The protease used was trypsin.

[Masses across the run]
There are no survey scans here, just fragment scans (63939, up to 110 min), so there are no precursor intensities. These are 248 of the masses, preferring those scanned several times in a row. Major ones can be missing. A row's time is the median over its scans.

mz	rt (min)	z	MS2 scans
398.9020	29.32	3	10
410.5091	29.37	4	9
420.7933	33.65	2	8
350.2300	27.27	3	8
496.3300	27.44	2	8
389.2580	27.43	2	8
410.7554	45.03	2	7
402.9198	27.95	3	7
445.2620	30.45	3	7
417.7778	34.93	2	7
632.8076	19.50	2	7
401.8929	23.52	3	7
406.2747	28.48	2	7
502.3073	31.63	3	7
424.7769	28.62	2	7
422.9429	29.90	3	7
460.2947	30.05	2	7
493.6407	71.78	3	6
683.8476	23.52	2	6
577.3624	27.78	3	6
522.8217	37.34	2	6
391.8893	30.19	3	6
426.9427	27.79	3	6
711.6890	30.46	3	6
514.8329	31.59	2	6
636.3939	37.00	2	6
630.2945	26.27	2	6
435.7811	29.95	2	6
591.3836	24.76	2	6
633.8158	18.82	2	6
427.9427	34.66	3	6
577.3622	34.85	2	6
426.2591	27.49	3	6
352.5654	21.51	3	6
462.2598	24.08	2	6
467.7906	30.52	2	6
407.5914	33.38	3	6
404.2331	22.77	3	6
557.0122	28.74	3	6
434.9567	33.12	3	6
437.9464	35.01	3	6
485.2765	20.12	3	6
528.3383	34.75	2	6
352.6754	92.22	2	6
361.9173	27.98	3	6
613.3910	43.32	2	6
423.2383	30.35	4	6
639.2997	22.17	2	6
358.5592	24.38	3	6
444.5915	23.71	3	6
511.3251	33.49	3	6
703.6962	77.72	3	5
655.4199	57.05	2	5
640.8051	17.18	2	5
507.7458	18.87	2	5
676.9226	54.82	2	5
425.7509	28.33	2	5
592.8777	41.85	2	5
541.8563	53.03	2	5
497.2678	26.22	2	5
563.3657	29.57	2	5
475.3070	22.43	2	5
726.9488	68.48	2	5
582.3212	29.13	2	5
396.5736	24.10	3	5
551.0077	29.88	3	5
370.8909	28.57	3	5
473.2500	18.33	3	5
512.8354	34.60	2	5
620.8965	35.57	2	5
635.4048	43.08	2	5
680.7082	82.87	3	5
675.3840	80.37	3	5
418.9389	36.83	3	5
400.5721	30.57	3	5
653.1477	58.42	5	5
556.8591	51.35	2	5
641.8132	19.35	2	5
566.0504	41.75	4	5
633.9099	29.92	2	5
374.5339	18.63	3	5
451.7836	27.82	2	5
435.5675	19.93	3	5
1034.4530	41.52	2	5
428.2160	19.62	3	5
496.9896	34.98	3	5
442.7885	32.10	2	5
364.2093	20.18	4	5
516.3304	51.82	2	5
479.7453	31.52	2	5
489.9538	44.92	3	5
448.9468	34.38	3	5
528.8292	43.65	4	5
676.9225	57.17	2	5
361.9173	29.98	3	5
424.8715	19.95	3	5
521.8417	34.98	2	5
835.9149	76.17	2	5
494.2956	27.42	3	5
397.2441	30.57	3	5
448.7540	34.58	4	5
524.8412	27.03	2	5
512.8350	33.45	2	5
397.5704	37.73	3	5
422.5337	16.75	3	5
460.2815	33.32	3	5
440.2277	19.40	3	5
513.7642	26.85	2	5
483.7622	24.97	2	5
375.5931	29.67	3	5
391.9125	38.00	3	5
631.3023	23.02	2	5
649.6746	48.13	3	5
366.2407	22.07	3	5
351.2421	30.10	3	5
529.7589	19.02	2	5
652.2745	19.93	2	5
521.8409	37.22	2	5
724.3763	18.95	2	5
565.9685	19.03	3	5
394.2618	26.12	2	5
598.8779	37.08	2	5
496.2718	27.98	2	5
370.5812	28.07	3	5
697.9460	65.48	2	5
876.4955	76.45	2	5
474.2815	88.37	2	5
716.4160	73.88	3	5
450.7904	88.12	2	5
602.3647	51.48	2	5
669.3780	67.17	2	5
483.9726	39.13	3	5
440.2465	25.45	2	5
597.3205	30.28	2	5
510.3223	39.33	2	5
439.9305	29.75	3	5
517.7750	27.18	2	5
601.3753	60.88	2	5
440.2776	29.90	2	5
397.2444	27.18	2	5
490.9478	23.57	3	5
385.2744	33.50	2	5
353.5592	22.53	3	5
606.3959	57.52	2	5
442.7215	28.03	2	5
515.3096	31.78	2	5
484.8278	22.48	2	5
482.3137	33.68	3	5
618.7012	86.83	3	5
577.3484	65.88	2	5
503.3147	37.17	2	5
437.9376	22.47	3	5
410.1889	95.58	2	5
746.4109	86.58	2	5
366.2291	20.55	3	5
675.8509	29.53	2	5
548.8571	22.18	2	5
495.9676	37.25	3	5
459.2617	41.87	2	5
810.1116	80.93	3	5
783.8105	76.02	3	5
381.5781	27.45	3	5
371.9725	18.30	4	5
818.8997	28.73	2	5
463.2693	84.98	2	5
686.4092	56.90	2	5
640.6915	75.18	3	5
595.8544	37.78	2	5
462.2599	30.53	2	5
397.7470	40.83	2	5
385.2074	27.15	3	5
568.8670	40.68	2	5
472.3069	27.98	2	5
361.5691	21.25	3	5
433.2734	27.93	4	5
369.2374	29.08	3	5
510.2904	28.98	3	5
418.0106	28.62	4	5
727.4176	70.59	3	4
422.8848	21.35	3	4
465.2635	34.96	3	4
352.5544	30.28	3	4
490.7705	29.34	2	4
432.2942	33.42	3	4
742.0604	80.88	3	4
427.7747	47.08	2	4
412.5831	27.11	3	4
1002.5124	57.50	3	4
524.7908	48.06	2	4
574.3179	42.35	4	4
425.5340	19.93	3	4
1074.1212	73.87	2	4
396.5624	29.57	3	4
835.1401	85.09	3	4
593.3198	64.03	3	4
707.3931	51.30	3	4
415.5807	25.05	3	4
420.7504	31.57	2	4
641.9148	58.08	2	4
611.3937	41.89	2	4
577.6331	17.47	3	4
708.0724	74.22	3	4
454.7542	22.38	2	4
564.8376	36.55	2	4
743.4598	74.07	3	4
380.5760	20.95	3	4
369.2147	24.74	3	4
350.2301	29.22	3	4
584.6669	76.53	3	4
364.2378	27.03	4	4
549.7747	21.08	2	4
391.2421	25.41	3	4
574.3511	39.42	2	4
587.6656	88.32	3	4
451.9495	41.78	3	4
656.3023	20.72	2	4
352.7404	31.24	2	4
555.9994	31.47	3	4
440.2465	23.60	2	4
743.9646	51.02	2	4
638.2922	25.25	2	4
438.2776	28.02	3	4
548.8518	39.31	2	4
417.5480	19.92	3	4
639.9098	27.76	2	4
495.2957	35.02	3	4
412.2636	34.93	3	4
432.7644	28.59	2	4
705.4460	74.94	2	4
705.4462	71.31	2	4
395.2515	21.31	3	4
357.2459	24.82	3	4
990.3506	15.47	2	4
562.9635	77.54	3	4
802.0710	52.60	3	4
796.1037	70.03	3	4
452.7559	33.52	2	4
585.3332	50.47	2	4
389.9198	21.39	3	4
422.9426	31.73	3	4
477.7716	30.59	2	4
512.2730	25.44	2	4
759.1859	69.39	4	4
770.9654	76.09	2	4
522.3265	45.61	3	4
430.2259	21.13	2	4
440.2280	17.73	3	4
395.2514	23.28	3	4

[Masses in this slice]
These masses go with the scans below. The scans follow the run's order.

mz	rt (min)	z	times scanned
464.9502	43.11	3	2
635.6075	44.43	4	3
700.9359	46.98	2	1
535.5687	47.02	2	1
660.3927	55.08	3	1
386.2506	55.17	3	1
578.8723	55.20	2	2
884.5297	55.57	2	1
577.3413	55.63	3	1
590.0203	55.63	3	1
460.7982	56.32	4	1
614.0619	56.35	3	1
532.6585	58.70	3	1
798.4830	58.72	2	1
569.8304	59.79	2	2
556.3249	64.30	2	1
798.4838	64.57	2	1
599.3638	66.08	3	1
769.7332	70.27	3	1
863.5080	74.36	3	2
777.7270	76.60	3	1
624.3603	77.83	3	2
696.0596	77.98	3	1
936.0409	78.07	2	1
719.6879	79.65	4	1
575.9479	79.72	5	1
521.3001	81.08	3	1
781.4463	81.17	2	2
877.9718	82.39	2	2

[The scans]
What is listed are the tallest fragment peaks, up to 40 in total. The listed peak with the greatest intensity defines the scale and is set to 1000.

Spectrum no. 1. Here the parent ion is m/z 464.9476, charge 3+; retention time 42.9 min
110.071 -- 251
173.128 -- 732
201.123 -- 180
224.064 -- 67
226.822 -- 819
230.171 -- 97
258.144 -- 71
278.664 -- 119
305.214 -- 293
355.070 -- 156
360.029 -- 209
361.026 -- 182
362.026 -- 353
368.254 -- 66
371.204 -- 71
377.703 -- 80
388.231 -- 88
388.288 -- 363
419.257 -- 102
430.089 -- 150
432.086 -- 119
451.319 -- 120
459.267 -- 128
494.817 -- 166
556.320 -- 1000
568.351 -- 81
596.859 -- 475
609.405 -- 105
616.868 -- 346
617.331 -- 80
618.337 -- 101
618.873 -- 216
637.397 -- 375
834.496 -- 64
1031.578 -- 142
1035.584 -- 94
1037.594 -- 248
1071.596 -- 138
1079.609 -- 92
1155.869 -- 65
Matches:
  TVGFK(tmtpro)PAGGVR	0.99
Peak labels:
173.128,a2
201.123,b2
258.144,b3
278.664,y6^2+
305.214,whole tag
371.204,y4-NH3
388.231,y4
419.257,b5^2+
459.267,y5
494.817,y7^2+
556.320,y6
568.351,y8^2+
596.859,y9^2+
637.397,internal GFK(tmtpro)

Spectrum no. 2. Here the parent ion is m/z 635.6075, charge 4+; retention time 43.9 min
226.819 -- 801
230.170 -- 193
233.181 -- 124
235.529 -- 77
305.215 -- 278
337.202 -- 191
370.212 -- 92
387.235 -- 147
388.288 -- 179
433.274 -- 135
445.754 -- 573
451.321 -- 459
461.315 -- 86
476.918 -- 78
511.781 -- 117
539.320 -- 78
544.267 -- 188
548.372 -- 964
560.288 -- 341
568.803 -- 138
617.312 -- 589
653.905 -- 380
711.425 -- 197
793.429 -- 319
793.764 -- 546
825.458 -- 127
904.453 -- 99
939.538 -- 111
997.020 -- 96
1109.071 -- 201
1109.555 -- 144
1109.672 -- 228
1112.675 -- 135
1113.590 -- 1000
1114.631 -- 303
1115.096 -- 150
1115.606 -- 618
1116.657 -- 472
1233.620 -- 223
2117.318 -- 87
Matches:
  (tmtpro)-RVTNDNNN(deam)YYK(tmtpro)PK(tmtpro)	0.40
  (tmtpro)-RVTNDNN(deam)NYYK(tmtpro)PK(tmtpro)	0.35
  (tmtpro)-RVTNDN(deam)NNYYK(tmtpro)PK(tmtpro)	0.25
Localization is not certain.
Peak labels (best match):
305.215,whole tag
445.754,b5^2+
451.321,y1
461.315,b1
548.372,y2
617.312,b8^2+
653.905,y5^2+
711.425,y6^2+
825.458,y8^2+
1233.620,b8

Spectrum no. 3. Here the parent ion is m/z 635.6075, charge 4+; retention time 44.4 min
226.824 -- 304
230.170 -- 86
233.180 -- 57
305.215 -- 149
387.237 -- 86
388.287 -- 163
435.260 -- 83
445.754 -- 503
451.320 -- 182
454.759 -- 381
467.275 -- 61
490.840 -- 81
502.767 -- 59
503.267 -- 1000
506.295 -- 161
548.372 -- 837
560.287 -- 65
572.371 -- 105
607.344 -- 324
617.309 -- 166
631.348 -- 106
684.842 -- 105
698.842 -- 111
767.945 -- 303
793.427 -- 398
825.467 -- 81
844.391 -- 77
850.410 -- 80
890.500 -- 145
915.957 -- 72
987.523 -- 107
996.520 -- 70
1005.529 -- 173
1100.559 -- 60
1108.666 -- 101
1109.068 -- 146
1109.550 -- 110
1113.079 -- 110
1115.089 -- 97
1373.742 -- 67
Matches:
  (tmtpro)-RVTNDN(deam)NNYYK(tmtpro)PK(tmtpro)	0.99
Peak labels:
305.215,whole tag
445.754,b5^2+
451.320,y1
490.840,y3^2+
503.267,b6^2+
548.372,y2
560.287,b7^2+
572.371,y4^2+
617.309,b8^2+
631.348,precursor-NH3^4+
698.842,b9^2+
767.945,y7^2+
890.500,b5
987.523,b6-H2O
996.520,b11^2+
1005.529,b6

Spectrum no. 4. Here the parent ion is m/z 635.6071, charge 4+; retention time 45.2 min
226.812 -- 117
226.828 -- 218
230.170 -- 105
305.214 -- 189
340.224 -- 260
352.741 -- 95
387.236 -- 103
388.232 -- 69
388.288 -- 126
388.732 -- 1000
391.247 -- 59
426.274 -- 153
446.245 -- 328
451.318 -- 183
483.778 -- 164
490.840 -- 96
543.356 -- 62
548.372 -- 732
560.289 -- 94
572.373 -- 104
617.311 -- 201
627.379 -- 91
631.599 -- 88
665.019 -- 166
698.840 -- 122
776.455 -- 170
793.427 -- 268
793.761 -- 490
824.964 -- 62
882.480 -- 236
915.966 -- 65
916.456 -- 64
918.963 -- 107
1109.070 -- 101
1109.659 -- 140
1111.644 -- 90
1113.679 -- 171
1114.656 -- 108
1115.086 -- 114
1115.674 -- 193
The same precursor as scan 3. A modification may sit on another residue here, which would move the fragments between the two sites. Recurring here: scan 3's b7^2+, b8^2+, b9^2+, y1, y2, y3^2+ and y4^2+.
Matches:
  (tmtpro)-RVTN(deam)DNNNYYK(tmtpro)PK(tmtpro)	0.99
Peak labels:
305.214,whole tag
388.732,b4^2+
446.245,b5^2+
451.318,y1
490.840,y3^2+
543.356,b2-NH3
548.372,y2
560.289,b7^2+
572.373,y4^2+
617.311,b8^2+
698.840,b9^2+
776.455,b4
824.964,y8^2+
882.480,y9^2+

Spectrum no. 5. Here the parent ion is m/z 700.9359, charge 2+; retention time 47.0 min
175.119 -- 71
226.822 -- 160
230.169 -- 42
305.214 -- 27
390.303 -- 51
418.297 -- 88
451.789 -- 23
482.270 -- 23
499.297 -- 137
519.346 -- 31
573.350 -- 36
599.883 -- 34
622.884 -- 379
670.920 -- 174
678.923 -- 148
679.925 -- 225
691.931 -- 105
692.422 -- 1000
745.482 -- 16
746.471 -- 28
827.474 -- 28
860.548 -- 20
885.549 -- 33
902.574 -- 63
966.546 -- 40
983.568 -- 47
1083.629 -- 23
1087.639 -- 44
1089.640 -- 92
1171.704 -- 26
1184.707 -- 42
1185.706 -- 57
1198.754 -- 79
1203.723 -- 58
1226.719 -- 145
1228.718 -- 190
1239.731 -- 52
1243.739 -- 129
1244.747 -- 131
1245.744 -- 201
Matches:
  (tmtpro)-ITINRPQVR	0.99
Peak labels:
175.119,y1
305.214,whole tag
390.303,a1
418.297,b1
451.789,b5^2+
482.270,y4-NH3
499.297,y4
519.346,b2
691.931,precursor-H2O^2+
692.422,precursor-NH3^2+
746.471,b4
885.549,b5-NH3
902.574,b5
966.546,y8-NH3
983.568,y8

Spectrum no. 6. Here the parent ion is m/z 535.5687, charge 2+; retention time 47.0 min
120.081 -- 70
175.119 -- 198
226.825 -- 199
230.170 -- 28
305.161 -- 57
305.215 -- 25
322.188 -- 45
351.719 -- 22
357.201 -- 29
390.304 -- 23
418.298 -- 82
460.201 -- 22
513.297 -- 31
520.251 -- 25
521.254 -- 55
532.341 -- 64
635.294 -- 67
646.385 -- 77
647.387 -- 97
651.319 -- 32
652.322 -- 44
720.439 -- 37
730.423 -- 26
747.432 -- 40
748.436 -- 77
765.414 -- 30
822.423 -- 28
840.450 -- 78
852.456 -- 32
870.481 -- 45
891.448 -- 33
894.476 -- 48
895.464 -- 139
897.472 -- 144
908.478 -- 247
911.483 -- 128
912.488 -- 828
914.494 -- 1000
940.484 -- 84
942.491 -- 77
Matches: unknown

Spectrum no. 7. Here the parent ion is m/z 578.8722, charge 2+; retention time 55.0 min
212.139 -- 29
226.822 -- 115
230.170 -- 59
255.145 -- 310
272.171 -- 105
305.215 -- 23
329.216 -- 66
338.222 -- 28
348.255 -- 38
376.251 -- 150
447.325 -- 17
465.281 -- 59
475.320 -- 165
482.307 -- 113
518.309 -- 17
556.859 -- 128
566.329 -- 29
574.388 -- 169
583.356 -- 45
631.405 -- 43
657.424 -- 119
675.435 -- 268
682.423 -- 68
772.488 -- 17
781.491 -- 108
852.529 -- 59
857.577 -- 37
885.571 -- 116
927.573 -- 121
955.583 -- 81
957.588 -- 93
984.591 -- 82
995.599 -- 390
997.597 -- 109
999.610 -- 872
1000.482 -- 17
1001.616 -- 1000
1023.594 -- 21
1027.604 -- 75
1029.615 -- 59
Matches:
  (tmtpro)-AVVTPLPR	0.99
Peak labels:
255.145,y2-NH3
272.171,y2
305.215,whole tag
348.255,a1
376.251,b1
447.325,a2
465.281,y4-NH3
475.320,b2
482.307,y4
566.329,y5-NH3
574.388,b3
583.356,y5
657.424,b4-H2O
675.435,b4
682.423,y6
772.488,b5
781.491,y7
857.577,a6
885.571,b6

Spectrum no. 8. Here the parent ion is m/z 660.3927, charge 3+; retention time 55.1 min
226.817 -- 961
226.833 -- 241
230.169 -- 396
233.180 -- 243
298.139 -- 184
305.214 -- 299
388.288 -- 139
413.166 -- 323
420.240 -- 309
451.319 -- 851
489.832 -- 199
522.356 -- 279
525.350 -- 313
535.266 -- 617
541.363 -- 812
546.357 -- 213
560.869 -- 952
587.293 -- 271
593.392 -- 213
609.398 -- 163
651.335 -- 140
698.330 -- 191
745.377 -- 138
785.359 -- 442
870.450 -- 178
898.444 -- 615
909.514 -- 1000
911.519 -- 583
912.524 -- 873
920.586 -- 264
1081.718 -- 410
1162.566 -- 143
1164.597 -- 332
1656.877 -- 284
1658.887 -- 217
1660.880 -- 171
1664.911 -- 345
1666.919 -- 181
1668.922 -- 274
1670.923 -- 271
Matches:
  (tmtpro)-DDYSLPTK(tmtpro)K(tmtpro)	0.99
Peak labels:
305.214,whole tag
420.240,b1
451.319,y1
535.266,b2
541.363,y4^2+
698.330,b3
785.359,b4
870.450,a5
898.444,b5
1081.718,y4

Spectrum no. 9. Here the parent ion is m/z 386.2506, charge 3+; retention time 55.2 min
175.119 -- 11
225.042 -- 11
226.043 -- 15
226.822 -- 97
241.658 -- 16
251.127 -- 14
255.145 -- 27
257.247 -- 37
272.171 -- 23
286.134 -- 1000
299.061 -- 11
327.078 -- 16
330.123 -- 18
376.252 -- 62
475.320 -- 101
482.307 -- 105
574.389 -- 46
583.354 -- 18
The same neutral mass as scan 7, at another charge and at about the same time. Recurring here: scan 7's b1, b2, b3, y2, y4 and y5.
Matches:
  (tmtpro)-AVVTPLPR	0.99
Peak labels:
175.119,y1
241.658,y4^2+
255.145,y2-NH3
272.171,y2
376.252,b1
475.320,b2
482.307,y4
574.389,b3
583.354,y5

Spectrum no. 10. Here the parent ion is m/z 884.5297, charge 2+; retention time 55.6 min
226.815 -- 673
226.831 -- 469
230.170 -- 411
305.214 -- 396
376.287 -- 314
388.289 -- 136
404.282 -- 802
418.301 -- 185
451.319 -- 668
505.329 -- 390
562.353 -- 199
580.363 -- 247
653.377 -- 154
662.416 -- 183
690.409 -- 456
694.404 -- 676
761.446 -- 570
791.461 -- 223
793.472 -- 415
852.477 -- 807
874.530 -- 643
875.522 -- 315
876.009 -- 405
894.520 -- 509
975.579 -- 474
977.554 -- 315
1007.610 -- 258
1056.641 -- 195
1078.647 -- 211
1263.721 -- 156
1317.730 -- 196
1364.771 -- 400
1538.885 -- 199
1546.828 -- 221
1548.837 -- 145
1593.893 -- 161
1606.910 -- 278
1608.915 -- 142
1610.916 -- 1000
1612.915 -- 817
Matches:
  (tmtpro)-VTGQALTVNEK(tmtpro)	0.99
Peak labels:
305.214,whole tag
376.287,a1
404.282,b1
451.319,y1
505.329,b2
562.353,b3
580.363,y2
662.416,a4
690.409,b4
694.404,y3
761.446,b5
793.472,y4
874.530,b6
875.522,precursor-H2O^2+
876.009,precursor-NH3^2+
894.520,y5
975.579,b7
1007.610,y6
1056.641,b8-H2O
1078.647,y7
1263.721,y9
1317.730,b10
1364.771,y10

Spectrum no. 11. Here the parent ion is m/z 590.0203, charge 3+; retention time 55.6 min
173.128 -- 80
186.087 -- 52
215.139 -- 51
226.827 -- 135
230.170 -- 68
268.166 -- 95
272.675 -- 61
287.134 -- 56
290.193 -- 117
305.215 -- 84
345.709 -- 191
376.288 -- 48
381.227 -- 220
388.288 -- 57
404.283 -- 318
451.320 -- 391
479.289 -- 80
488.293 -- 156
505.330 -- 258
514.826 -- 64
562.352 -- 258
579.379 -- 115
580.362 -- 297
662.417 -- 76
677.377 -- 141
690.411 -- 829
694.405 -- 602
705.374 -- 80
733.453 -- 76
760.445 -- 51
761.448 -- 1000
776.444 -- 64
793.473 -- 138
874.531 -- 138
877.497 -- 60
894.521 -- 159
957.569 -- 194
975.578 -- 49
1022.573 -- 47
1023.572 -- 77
The same neutral mass as scan 10, at another charge and at about the same time. Shared peaks include that scan's b5, b6, b7, y1, y2, y3, y4 and y5.
Matches:
  (tmtpro)-VTGQALTVNEK(tmtpro)	0.99
Peak labels:
186.087,internal GQ
215.139,internal LT
287.134,internal TGQ
305.215,whole tag
376.288,a1
404.283,b1
451.320,y1
505.330,b2
562.352,b3
580.362,y2
662.417,a4
677.377,y3-NH3
690.411,b4
694.405,y3
733.453,a5
761.448,b5
776.444,y4-NH3
793.473,y4
874.531,b6
877.497,y5-NH3
894.521,y5
957.569,b7-H2O
975.578,b7

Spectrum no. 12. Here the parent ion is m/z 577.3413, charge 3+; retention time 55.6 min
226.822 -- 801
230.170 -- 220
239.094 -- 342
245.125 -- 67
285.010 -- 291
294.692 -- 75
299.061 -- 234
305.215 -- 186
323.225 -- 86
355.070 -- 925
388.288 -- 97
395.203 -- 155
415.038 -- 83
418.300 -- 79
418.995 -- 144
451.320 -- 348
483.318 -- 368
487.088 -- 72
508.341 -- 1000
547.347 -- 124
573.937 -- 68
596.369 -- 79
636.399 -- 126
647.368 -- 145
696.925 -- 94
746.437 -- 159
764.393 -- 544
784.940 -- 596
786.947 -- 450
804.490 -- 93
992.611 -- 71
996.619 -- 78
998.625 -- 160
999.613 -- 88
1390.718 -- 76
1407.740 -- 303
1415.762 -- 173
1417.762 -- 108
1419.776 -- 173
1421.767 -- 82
Matches:
  (tmtpro)-K(tmtpro)LDQIEGYR	0.90
Peak labels:
305.215,whole tag
395.203,y3
483.318,b3^2+
547.347,b4^2+
696.925,b7^2+

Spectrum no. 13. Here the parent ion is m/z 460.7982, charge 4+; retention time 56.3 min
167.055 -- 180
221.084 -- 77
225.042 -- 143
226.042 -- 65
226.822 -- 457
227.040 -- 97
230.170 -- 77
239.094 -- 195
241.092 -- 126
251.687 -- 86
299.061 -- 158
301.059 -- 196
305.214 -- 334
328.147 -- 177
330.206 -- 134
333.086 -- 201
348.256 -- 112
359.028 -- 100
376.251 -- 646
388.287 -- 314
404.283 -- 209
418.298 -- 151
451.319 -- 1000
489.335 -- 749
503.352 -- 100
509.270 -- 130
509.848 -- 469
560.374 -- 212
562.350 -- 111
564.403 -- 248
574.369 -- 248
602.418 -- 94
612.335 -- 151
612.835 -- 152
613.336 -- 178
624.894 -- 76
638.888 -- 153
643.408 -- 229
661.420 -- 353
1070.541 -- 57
Matches:
  (tmtpro)-ALPK(tmtpro)EEIK(tmtpro)	0.99
Peak labels:
305.214,whole tag
348.256,a1
376.251,b1
451.319,y1
489.335,b2
509.848,b4^2+
562.350,internal K(tmtpro)E
564.403,y2
574.369,b5^2+
638.888,b6^2+

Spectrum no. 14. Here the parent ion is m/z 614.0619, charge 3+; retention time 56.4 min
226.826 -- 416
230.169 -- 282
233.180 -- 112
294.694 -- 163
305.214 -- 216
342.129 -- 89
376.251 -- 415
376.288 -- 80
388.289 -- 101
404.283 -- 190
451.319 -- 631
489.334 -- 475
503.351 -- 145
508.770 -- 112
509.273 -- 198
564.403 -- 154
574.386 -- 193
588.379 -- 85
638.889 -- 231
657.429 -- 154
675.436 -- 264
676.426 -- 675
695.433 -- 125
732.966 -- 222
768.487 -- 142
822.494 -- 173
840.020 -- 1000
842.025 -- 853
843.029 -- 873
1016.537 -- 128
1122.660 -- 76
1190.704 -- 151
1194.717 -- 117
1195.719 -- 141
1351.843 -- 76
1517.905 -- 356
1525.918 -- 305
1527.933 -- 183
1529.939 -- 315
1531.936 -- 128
Same neutral mass as scan 13, in a different charge state and at about the same time. Shared peaks include scan 13's b1, b2, b6^2+, y1 and y2.
Matches:
  (tmtpro)-ALPK(tmtpro)EEIK(tmtpro)	0.99
Peak labels:
305.214,whole tag
376.251,b1
451.319,y1
489.334,b2
564.403,y2
638.889,b6^2+
675.436,y3-H2O
676.426,y6^2+
695.433,b7^2+
732.966,y7^2+
822.494,y4
1351.843,y6

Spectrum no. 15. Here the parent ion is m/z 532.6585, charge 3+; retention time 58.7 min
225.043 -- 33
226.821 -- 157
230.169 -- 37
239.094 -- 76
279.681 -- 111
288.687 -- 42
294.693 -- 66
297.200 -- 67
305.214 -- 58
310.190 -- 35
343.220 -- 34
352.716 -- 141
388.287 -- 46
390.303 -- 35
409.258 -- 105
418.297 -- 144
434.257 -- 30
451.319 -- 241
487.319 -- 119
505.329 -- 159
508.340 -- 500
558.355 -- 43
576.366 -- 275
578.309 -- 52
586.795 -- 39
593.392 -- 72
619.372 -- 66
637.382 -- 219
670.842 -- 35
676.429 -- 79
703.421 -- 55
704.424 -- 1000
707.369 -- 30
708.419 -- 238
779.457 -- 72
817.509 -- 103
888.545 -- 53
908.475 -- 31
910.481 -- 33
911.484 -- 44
Matches:
  (tmtpro)-ISAQLAAEGK(tmtpro)	0.99
Peak labels:
305.214,whole tag
310.190,y3-H2O^2+
390.303,a1
418.297,b1
451.319,y1
487.319,b2-H2O
505.329,b2
508.340,y2
558.355,b3-H2O
576.366,b3
619.372,y3-H2O
637.382,y3
676.429,a4
704.424,b4
708.419,y4
779.457,y5
817.509,b5
888.545,b6

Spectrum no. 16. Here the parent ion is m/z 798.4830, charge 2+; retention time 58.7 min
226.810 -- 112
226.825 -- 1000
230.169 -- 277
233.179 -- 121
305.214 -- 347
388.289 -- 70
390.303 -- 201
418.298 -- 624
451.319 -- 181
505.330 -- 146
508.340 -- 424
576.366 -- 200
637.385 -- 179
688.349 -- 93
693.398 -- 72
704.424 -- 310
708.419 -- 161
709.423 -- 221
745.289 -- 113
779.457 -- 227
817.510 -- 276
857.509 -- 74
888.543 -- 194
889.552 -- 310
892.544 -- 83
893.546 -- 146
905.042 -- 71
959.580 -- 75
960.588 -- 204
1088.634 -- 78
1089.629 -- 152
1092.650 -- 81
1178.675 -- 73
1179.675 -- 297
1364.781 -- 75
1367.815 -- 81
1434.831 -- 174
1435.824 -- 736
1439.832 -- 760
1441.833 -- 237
Same neutral mass as scan 15, at another charge and at about the same time. Shared peaks include that scan's b4, b5, b6, y1, y2, y3, y4 and y5.
Matches:
  (tmtpro)-ISAQLAAEGK(tmtpro)	0.99
Peak labels:
305.214,whole tag
390.303,a1
418.298,b1
451.319,y1
505.330,b2
508.340,y2
576.366,b3
637.385,y3
704.424,b4
708.419,y4
779.457,y5
817.510,b5
888.543,b6
892.544,y6
959.580,b7
1088.634,b8
1178.675,y9

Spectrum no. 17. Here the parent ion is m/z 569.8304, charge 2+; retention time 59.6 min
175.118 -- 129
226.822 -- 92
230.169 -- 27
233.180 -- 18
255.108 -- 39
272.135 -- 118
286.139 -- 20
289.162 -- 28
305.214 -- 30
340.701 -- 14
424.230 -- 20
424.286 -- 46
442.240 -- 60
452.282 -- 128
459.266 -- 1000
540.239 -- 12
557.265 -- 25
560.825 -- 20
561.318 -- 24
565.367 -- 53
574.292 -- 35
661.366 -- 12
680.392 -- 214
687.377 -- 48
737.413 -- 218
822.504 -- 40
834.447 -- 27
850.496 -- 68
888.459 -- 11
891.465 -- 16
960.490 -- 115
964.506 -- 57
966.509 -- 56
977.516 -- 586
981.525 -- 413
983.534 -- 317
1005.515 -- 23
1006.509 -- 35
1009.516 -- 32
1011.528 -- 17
Matches:
  (tmtpro)-FIDGINR	0.60
  (tmtpro)-FIDGLNR	0.35
The I/L forms fit the peaks equally well.
Peak labels (best match):
175.118,y1
272.135,y2-NH3
286.139,internal IDG
289.162,y2
305.214,whole tag
424.286,a1
442.240,y4-NH3
452.282,b1
459.266,y4
557.265,y5-NH3
560.825,precursor-H2O^2+
561.318,precursor-NH3^2+
565.367,b2
574.292,y5
680.392,b3
687.377,y6
737.413,b4
822.504,a5
850.496,b5

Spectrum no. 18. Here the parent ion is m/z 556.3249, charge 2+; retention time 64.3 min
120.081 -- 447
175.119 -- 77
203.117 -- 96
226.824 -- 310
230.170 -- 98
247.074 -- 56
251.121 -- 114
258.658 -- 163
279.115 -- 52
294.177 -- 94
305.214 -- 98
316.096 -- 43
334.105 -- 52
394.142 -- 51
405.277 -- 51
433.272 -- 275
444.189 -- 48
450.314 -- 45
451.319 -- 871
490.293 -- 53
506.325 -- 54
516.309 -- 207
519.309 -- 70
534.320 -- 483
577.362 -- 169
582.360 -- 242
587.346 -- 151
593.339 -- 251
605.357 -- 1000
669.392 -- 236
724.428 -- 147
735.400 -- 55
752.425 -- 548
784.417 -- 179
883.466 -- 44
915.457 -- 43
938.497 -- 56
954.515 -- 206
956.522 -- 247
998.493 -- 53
Matches:
  (tmtpro)-VDFSLAR	0.75
Peak labels:
120.081,Imm-F
175.119,y1
305.214,whole tag
519.309,b2
593.339,y5
735.400,b4-H2O
Further peaks fit a co-eluting peptide: (tmtpro)-QTAFMDSMK(tmtpro)/3 at m/z 556.30, with y1 451.319, b2 534.320, y2 582.360, b3 605.357, y3 669.392, b4 752.425, y4 784.417, b5 883.466, y5 915.457, b6 998.493

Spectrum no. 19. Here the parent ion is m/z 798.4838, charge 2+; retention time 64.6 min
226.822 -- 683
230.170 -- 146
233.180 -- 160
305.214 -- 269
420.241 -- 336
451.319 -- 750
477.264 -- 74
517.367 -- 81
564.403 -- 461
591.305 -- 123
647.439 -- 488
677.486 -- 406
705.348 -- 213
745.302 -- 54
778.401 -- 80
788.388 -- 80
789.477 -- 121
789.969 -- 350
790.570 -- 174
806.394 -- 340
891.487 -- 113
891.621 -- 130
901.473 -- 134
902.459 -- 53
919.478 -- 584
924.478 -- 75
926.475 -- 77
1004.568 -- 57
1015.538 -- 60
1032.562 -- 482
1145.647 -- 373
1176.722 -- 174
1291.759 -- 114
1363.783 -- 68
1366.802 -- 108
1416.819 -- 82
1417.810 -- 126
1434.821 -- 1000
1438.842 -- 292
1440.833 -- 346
Matches:
  (tmtpro)-DGNNTLLLK(tmtpro)	0.99
Peak labels:
305.214,whole tag
420.241,b1
451.319,y1
477.264,b2
564.403,y2
591.305,b3
677.486,y3
705.348,b4
778.401,a5
788.388,b5-H2O
789.477,precursor-H2O^2+
789.969,precursor-NH3^2+
790.570,y4
806.394,b5
891.487,a6
891.621,y5
901.473,b6-H2O
902.459,b6-NH3
919.478,b6
1004.568,a7
1015.538,b7-NH3
1032.562,b7
1145.647,b8
1176.722,y8

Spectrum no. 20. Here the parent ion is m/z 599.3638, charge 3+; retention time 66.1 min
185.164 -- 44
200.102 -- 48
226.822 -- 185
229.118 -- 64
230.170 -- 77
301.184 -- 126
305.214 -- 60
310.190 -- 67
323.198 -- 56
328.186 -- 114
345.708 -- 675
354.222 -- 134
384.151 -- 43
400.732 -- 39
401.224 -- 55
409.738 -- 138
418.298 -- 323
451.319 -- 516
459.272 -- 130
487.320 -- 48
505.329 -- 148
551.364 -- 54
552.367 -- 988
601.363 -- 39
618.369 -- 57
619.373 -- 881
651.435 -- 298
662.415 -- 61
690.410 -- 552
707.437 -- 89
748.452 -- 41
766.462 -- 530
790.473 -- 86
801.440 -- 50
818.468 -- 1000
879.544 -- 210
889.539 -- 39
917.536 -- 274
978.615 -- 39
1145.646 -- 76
Matches:
  (tmtpro)-LSNAQVIDVTK(tmtpro)	0.99
Peak labels:
200.102,internal AQ
229.118,internal ID
305.214,whole tag
328.186,internal VID
418.298,b1
451.319,y1
487.320,b2-H2O
505.329,b2
552.367,y2
601.363,b3-H2O
619.373,b3
651.435,y3
662.415,a4
690.410,b4
748.452,y4-H2O
766.462,y4
790.473,a5
801.440,b5-NH3
818.468,b5
879.544,y5
889.539,a6
917.536,b6
978.615,y6
1145.646,b8

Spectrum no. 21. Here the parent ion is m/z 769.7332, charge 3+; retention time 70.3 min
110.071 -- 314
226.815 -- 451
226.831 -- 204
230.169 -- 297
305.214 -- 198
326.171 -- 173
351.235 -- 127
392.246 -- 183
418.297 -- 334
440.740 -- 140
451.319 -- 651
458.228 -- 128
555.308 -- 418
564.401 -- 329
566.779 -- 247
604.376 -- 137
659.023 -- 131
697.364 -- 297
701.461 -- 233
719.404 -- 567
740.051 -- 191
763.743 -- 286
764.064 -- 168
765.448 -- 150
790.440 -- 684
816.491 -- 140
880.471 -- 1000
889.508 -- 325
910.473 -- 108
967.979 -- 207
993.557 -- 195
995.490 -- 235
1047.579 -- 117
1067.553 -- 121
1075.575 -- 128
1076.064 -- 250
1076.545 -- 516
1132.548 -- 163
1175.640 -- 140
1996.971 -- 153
Matches:
  (tmtpro)-LWDAVTGQHDK(tmtpro)DDQA	0.99
Peak labels:
110.071,Imm-H
305.214,whole tag
418.297,b1
440.740,y5^2+
566.779,y7^2+
604.376,b2
719.404,b3
764.064,precursor-NH3^3+
790.440,b4
880.471,y5
889.508,b5
995.490,y6
1047.579,b7
1132.548,y7
1175.640,b8

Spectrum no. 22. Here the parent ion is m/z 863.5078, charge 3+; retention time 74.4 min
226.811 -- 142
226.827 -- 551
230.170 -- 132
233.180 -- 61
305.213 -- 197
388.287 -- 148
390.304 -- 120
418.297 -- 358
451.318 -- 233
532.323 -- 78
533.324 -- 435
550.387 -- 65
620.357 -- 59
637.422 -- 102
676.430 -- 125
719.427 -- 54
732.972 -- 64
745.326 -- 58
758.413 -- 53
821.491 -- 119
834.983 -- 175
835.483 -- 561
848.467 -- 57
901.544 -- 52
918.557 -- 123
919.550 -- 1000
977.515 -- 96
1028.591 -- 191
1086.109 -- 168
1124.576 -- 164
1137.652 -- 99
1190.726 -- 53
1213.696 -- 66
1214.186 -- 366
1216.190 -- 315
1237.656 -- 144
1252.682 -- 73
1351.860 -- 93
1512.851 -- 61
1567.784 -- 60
Matches:
  (tmtpro)-IN(deam)SVEEFIK(tmtpro)PGQSVK(tmtpro)	0.99
Peak labels:
305.213,whole tag
390.304,a1
418.297,b1
451.318,y1
533.324,b2
550.387,y2
620.357,b3
637.422,y3
676.430,y7^2+
719.427,b4
732.972,y8^2+
835.483,b9^2+
848.467,b5
901.544,y6-H2O
919.550,y6
977.515,b6
1028.591,y13^2+
1086.109,y14^2+
1124.576,b7
1237.656,b8
1351.860,y7

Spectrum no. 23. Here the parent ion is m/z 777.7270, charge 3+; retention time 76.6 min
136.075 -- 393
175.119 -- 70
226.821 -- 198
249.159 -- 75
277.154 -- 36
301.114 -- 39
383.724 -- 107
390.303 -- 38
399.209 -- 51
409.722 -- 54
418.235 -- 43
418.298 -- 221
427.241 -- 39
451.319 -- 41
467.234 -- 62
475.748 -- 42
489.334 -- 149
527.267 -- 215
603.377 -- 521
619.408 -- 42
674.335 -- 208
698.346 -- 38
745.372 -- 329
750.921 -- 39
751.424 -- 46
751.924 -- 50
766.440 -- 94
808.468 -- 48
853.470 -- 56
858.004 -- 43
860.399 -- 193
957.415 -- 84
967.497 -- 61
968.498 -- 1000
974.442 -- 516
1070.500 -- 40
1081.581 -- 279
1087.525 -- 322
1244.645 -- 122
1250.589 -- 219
Matches:
  (tmtpro)-IANYSDIYINDAFGASHR	0.99
Peak labels:
136.075,Imm-Y
175.119,y1
249.159,internal IY-CO
277.154,internal IY
301.114,internal NDA
390.303,a1
399.209,y3
418.298,b1
489.334,b2
527.267,y5
603.377,b3
674.335,y6
745.372,y7
766.440,b4
853.470,b5
860.399,y8
957.415,y9-NH3
968.498,b6
974.442,y9
1070.500,y10-NH3
1081.581,b7
1087.525,y10
1244.645,b8
1250.589,y11

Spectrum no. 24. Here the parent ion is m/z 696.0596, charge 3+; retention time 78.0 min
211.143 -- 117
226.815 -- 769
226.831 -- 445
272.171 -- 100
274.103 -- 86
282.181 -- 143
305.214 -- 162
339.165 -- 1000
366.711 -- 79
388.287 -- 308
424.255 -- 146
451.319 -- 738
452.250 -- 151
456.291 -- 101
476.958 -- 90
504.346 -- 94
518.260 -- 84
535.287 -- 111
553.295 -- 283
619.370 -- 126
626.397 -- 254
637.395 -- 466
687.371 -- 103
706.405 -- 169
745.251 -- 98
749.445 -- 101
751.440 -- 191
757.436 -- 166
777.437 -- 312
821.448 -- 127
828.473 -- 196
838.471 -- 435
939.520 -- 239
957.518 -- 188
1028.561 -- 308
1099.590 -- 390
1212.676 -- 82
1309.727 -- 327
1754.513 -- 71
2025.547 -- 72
Matches:
  SADK(tmtpro)APLAAEAMGIIAPR	0.99
Peak labels:
272.171,y2
274.103,b3
282.181,internal APL
305.214,whole tag
456.291,y4
553.295,internal PLAAEA
619.370,internal ADK(tmtpro)
626.397,y6
706.405,b4
749.445,a5
757.436,y7
777.437,b5
828.473,y8
957.518,y9
1028.561,y10
1099.590,y11
1212.676,y12
1309.727,y13

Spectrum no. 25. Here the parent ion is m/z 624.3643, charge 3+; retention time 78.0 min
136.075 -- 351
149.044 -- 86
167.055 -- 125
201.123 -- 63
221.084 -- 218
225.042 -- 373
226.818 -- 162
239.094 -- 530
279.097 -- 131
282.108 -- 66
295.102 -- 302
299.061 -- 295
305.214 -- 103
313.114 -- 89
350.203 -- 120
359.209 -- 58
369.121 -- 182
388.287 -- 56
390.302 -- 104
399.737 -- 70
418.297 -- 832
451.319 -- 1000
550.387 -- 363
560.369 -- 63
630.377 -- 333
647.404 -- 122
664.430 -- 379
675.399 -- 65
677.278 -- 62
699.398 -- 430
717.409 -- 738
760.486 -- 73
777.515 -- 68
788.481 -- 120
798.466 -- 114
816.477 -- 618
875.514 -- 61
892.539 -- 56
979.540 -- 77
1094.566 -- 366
Matches:
  (tmtpro)-LPDSVYDLNVK(tmtpro)	0.99
Peak labels:
136.075,Imm-Y
279.097,internal YD
305.214,whole tag
390.302,a1
418.297,b1
451.319,y1
550.387,y2
630.377,b3
647.404,y3-NH3
664.430,y3
677.278,internal PDSVYD
699.398,b4-H2O
717.409,b4
760.486,y4-NH3
777.515,y4
788.481,a5
798.466,b5-H2O
816.477,b5
875.514,y5-NH3
892.539,y5
979.540,b6
1094.566,b7

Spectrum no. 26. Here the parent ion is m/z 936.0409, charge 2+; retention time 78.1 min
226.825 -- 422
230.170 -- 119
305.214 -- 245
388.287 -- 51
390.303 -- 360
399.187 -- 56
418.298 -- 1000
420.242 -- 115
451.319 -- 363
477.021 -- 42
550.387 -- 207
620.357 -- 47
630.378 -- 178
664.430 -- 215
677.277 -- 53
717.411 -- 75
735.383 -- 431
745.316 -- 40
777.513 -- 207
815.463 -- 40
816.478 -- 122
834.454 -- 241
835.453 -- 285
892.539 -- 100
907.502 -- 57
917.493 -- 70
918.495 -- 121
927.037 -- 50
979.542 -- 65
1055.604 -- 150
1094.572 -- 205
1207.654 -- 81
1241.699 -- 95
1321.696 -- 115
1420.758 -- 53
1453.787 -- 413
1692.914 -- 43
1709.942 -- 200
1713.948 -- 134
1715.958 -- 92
Same neutral mass as scan 25, in a different charge state and at about the same time. The peaks in common include scan 25's b5, b6, b7, y1, y2, y3, y4 and y5.
Matches:
  (tmtpro)-LPDSVYDLNVK(tmtpro)	0.99
Peak labels:
305.214,whole tag
390.303,a1
399.187,internal PDSV
418.298,b1
451.319,y1
550.387,y2
630.378,b3
664.430,y3
677.277,internal PDSVYD
717.411,b4
777.513,y4
816.478,b5
892.539,y5
927.037,precursor-H2O^2+
979.542,b6
1055.604,y6
1094.572,b7
1207.654,b8
1241.699,y8
1321.696,b9
1420.758,b10
1453.787,y10

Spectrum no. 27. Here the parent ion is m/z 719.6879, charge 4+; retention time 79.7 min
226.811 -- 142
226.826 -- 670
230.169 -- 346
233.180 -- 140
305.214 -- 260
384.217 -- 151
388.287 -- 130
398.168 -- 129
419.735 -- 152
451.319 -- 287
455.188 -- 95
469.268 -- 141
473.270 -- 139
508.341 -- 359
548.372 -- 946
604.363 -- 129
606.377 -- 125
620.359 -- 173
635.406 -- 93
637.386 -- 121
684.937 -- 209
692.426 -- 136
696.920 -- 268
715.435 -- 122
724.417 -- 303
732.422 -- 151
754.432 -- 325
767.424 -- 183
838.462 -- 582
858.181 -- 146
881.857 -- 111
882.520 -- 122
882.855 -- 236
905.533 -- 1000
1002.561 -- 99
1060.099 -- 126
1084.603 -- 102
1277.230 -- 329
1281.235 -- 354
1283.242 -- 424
Matches:
  (tmtpro)-GLEQIK(tmtpro)DDVLK(tmtpro)SEGK(tmtpro)	0.99
Peak labels:
305.214,whole tag
451.319,y1
508.341,y2
604.363,b3
620.359,y3-NH3
635.406,y6^2+
637.386,y3
684.937,y7^2+
696.920,b7^2+
715.435,y11^3+
724.417,y4
732.422,b4
754.432,b8^2+

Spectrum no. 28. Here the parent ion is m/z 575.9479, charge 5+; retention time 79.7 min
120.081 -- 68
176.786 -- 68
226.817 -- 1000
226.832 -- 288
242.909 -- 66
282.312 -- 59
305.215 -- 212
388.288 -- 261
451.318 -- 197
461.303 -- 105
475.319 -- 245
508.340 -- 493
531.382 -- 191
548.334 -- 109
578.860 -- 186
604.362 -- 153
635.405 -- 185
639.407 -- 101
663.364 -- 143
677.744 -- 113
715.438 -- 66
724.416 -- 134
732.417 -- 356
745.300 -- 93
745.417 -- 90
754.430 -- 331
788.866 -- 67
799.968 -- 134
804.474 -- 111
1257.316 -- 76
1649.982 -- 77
Same neutral mass as scan 27, in a different charge state and at about the same time. Recurring here: scan 27's b3, b4, b8^2+, y1, y2, y4, y6^2+ and y11^3+.
Matches:
  (tmtpro)-GLEQIK(tmtpro)DDVLK(tmtpro)SEGK(tmtpro)	0.99
Peak labels:
305.215,whole tag
451.318,y1
475.319,b2
508.340,y2
548.334,internal K(tmtpro)D
578.860,y5^2+
604.362,b3
635.405,y6^2+
639.407,b6^2+
663.364,internal K(tmtpro)DD
677.744,y10^3+
715.438,y11^3+
724.416,y4
732.417,b4
745.417,b8-H2O^2+
754.430,b8^2+
799.968,y9^2+

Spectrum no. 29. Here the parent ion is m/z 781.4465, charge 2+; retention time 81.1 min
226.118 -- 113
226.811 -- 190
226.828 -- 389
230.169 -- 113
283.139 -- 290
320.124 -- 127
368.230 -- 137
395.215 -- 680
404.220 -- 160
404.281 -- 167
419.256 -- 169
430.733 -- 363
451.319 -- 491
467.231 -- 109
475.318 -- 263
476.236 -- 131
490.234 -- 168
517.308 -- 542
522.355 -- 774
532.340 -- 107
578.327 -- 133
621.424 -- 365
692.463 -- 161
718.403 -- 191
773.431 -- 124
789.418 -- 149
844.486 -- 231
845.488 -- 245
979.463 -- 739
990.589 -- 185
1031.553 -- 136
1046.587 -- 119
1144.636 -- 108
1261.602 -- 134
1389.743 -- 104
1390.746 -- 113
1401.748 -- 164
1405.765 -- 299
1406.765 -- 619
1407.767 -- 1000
Matches:
  (tmtpro)-NIADVLDATVAR	0.90
Peak labels:
419.256,b1
517.308,y5
532.340,b2
718.403,b4
844.486,y8
845.488,y8 13C

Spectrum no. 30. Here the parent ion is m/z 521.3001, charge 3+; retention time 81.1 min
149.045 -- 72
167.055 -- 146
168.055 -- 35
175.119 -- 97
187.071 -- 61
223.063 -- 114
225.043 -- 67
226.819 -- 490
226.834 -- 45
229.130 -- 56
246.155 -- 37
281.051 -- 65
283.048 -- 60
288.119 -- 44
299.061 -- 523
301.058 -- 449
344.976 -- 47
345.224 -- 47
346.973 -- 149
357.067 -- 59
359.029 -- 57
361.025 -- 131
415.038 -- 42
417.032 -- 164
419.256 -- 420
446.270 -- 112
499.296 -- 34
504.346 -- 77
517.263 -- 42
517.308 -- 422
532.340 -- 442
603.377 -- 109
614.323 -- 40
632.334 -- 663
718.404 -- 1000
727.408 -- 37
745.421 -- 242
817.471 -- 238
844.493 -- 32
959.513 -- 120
Same neutral mass as scan 29, in a different charge state and at about the same time. The peaks in common include that scan's b1, b2, b4, y5 and y8.
Matches:
  (tmtpro)-NIADVLDATVAR	0.99
Peak labels:
175.119,y1
187.071,internal AD
229.130,y2-NH3
246.155,y2
288.119,internal DAT
345.224,y3
419.256,b1
446.270,y4
499.296,y5-H2O
504.346,a2
517.308,y5
532.340,b2
603.377,b3
614.323,y6-H2O
632.334,y6
718.404,b4
727.408,y7-H2O
745.421,y7
817.471,b5
844.493,y8
959.513,y9

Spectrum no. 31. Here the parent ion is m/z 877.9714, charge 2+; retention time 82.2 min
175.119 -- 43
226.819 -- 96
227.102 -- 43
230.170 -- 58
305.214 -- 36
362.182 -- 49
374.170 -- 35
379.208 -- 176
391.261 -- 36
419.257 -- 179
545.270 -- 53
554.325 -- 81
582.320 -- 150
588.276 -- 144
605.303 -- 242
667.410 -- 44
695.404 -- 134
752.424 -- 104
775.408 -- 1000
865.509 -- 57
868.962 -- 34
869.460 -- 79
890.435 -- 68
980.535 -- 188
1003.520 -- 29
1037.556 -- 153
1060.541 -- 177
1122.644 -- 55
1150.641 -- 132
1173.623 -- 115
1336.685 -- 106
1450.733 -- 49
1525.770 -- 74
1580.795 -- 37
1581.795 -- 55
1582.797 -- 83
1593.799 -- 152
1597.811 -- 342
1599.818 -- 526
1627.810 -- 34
Matches:
  (tmtpro)-NYLGIDGIPEFGR	0.99
Peak labels:
175.119,y1
227.102,internal PE
305.214,whole tag
362.182,y3-NH3
374.170,internal PEF
379.208,y3
391.261,a1
419.257,b1
554.325,a2
582.320,b2
588.276,y5-NH3
605.303,y5
667.410,a3
695.404,b3
752.424,b4
775.408,y7
865.509,b5
868.962,precursor-H2O^2+
869.460,precursor-NH3^2+
890.435,y8
980.535,b6
1003.520,y9
1037.556,b7
1060.541,y10
1122.644,a8
1150.641,b8
1173.623,y11
1336.685,y12

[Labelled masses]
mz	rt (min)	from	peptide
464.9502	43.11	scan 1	TVGFK(tmtpro)PAGGVR
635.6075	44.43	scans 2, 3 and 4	(tmtpro)-RVTNDN(deam)NNYYK(tmtpro)PK(tmtpro)
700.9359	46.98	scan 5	(tmtpro)-ITINRPQVR
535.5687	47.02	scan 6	unknown
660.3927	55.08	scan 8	(tmtpro)-DDYSLPTK(tmtpro)K(tmtpro)
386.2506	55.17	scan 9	(tmtpro)-AVVTPLPR
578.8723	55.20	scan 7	(tmtpro)-AVVTPLPR
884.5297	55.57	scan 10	(tmtpro)-VTGQALTVNEK(tmtpro)
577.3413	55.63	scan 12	(tmtpro)-K(tmtpro)LDQIEGYR
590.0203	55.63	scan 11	(tmtpro)-VTGQALTVNEK(tmtpro)
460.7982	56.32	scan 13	(tmtpro)-ALPK(tmtpro)EEIK(tmtpro)
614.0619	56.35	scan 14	(tmtpro)-ALPK(tmtpro)EEIK(tmtpro)
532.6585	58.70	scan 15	(tmtpro)-ISAQLAAEGK(tmtpro)
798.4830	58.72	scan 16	(tmtpro)-ISAQLAAEGK(tmtpro)
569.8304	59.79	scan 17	(tmtpro)-FIDGINR (I or L uncertain)
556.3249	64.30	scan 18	(tmtpro)-VDFSLAR (uncertain)
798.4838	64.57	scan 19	(tmtpro)-DGNNTLLLK(tmtpro)
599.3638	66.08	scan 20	(tmtpro)-LSNAQVIDVTK(tmtpro)
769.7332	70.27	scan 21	(tmtpro)-LWDAVTGQHDK(tmtpro)DDQA
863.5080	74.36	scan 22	(tmtpro)-IN(deam)SVEEFIK(tmtpro)PGQSVK(tmtpro)
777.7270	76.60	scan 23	(tmtpro)-IANYSDIYINDAFGASHR
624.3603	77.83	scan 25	(tmtpro)-LPDSVYDLNVK(tmtpro)
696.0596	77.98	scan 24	SADK(tmtpro)APLAAEAMGIIAPR
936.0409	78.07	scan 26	(tmtpro)-LPDSVYDLNVK(tmtpro)
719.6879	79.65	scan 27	(tmtpro)-GLEQIK(tmtpro)DDVLK(tmtpro)SEGK(tmtpro)
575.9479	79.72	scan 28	(tmtpro)-GLEQIK(tmtpro)DDVLK(tmtpro)SEGK(tmtpro)
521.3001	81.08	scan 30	(tmtpro)-NIADVLDATVAR
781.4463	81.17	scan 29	(tmtpro)-NIADVLDATVAR
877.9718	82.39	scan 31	(tmtpro)-NYLGIDGIPEFGR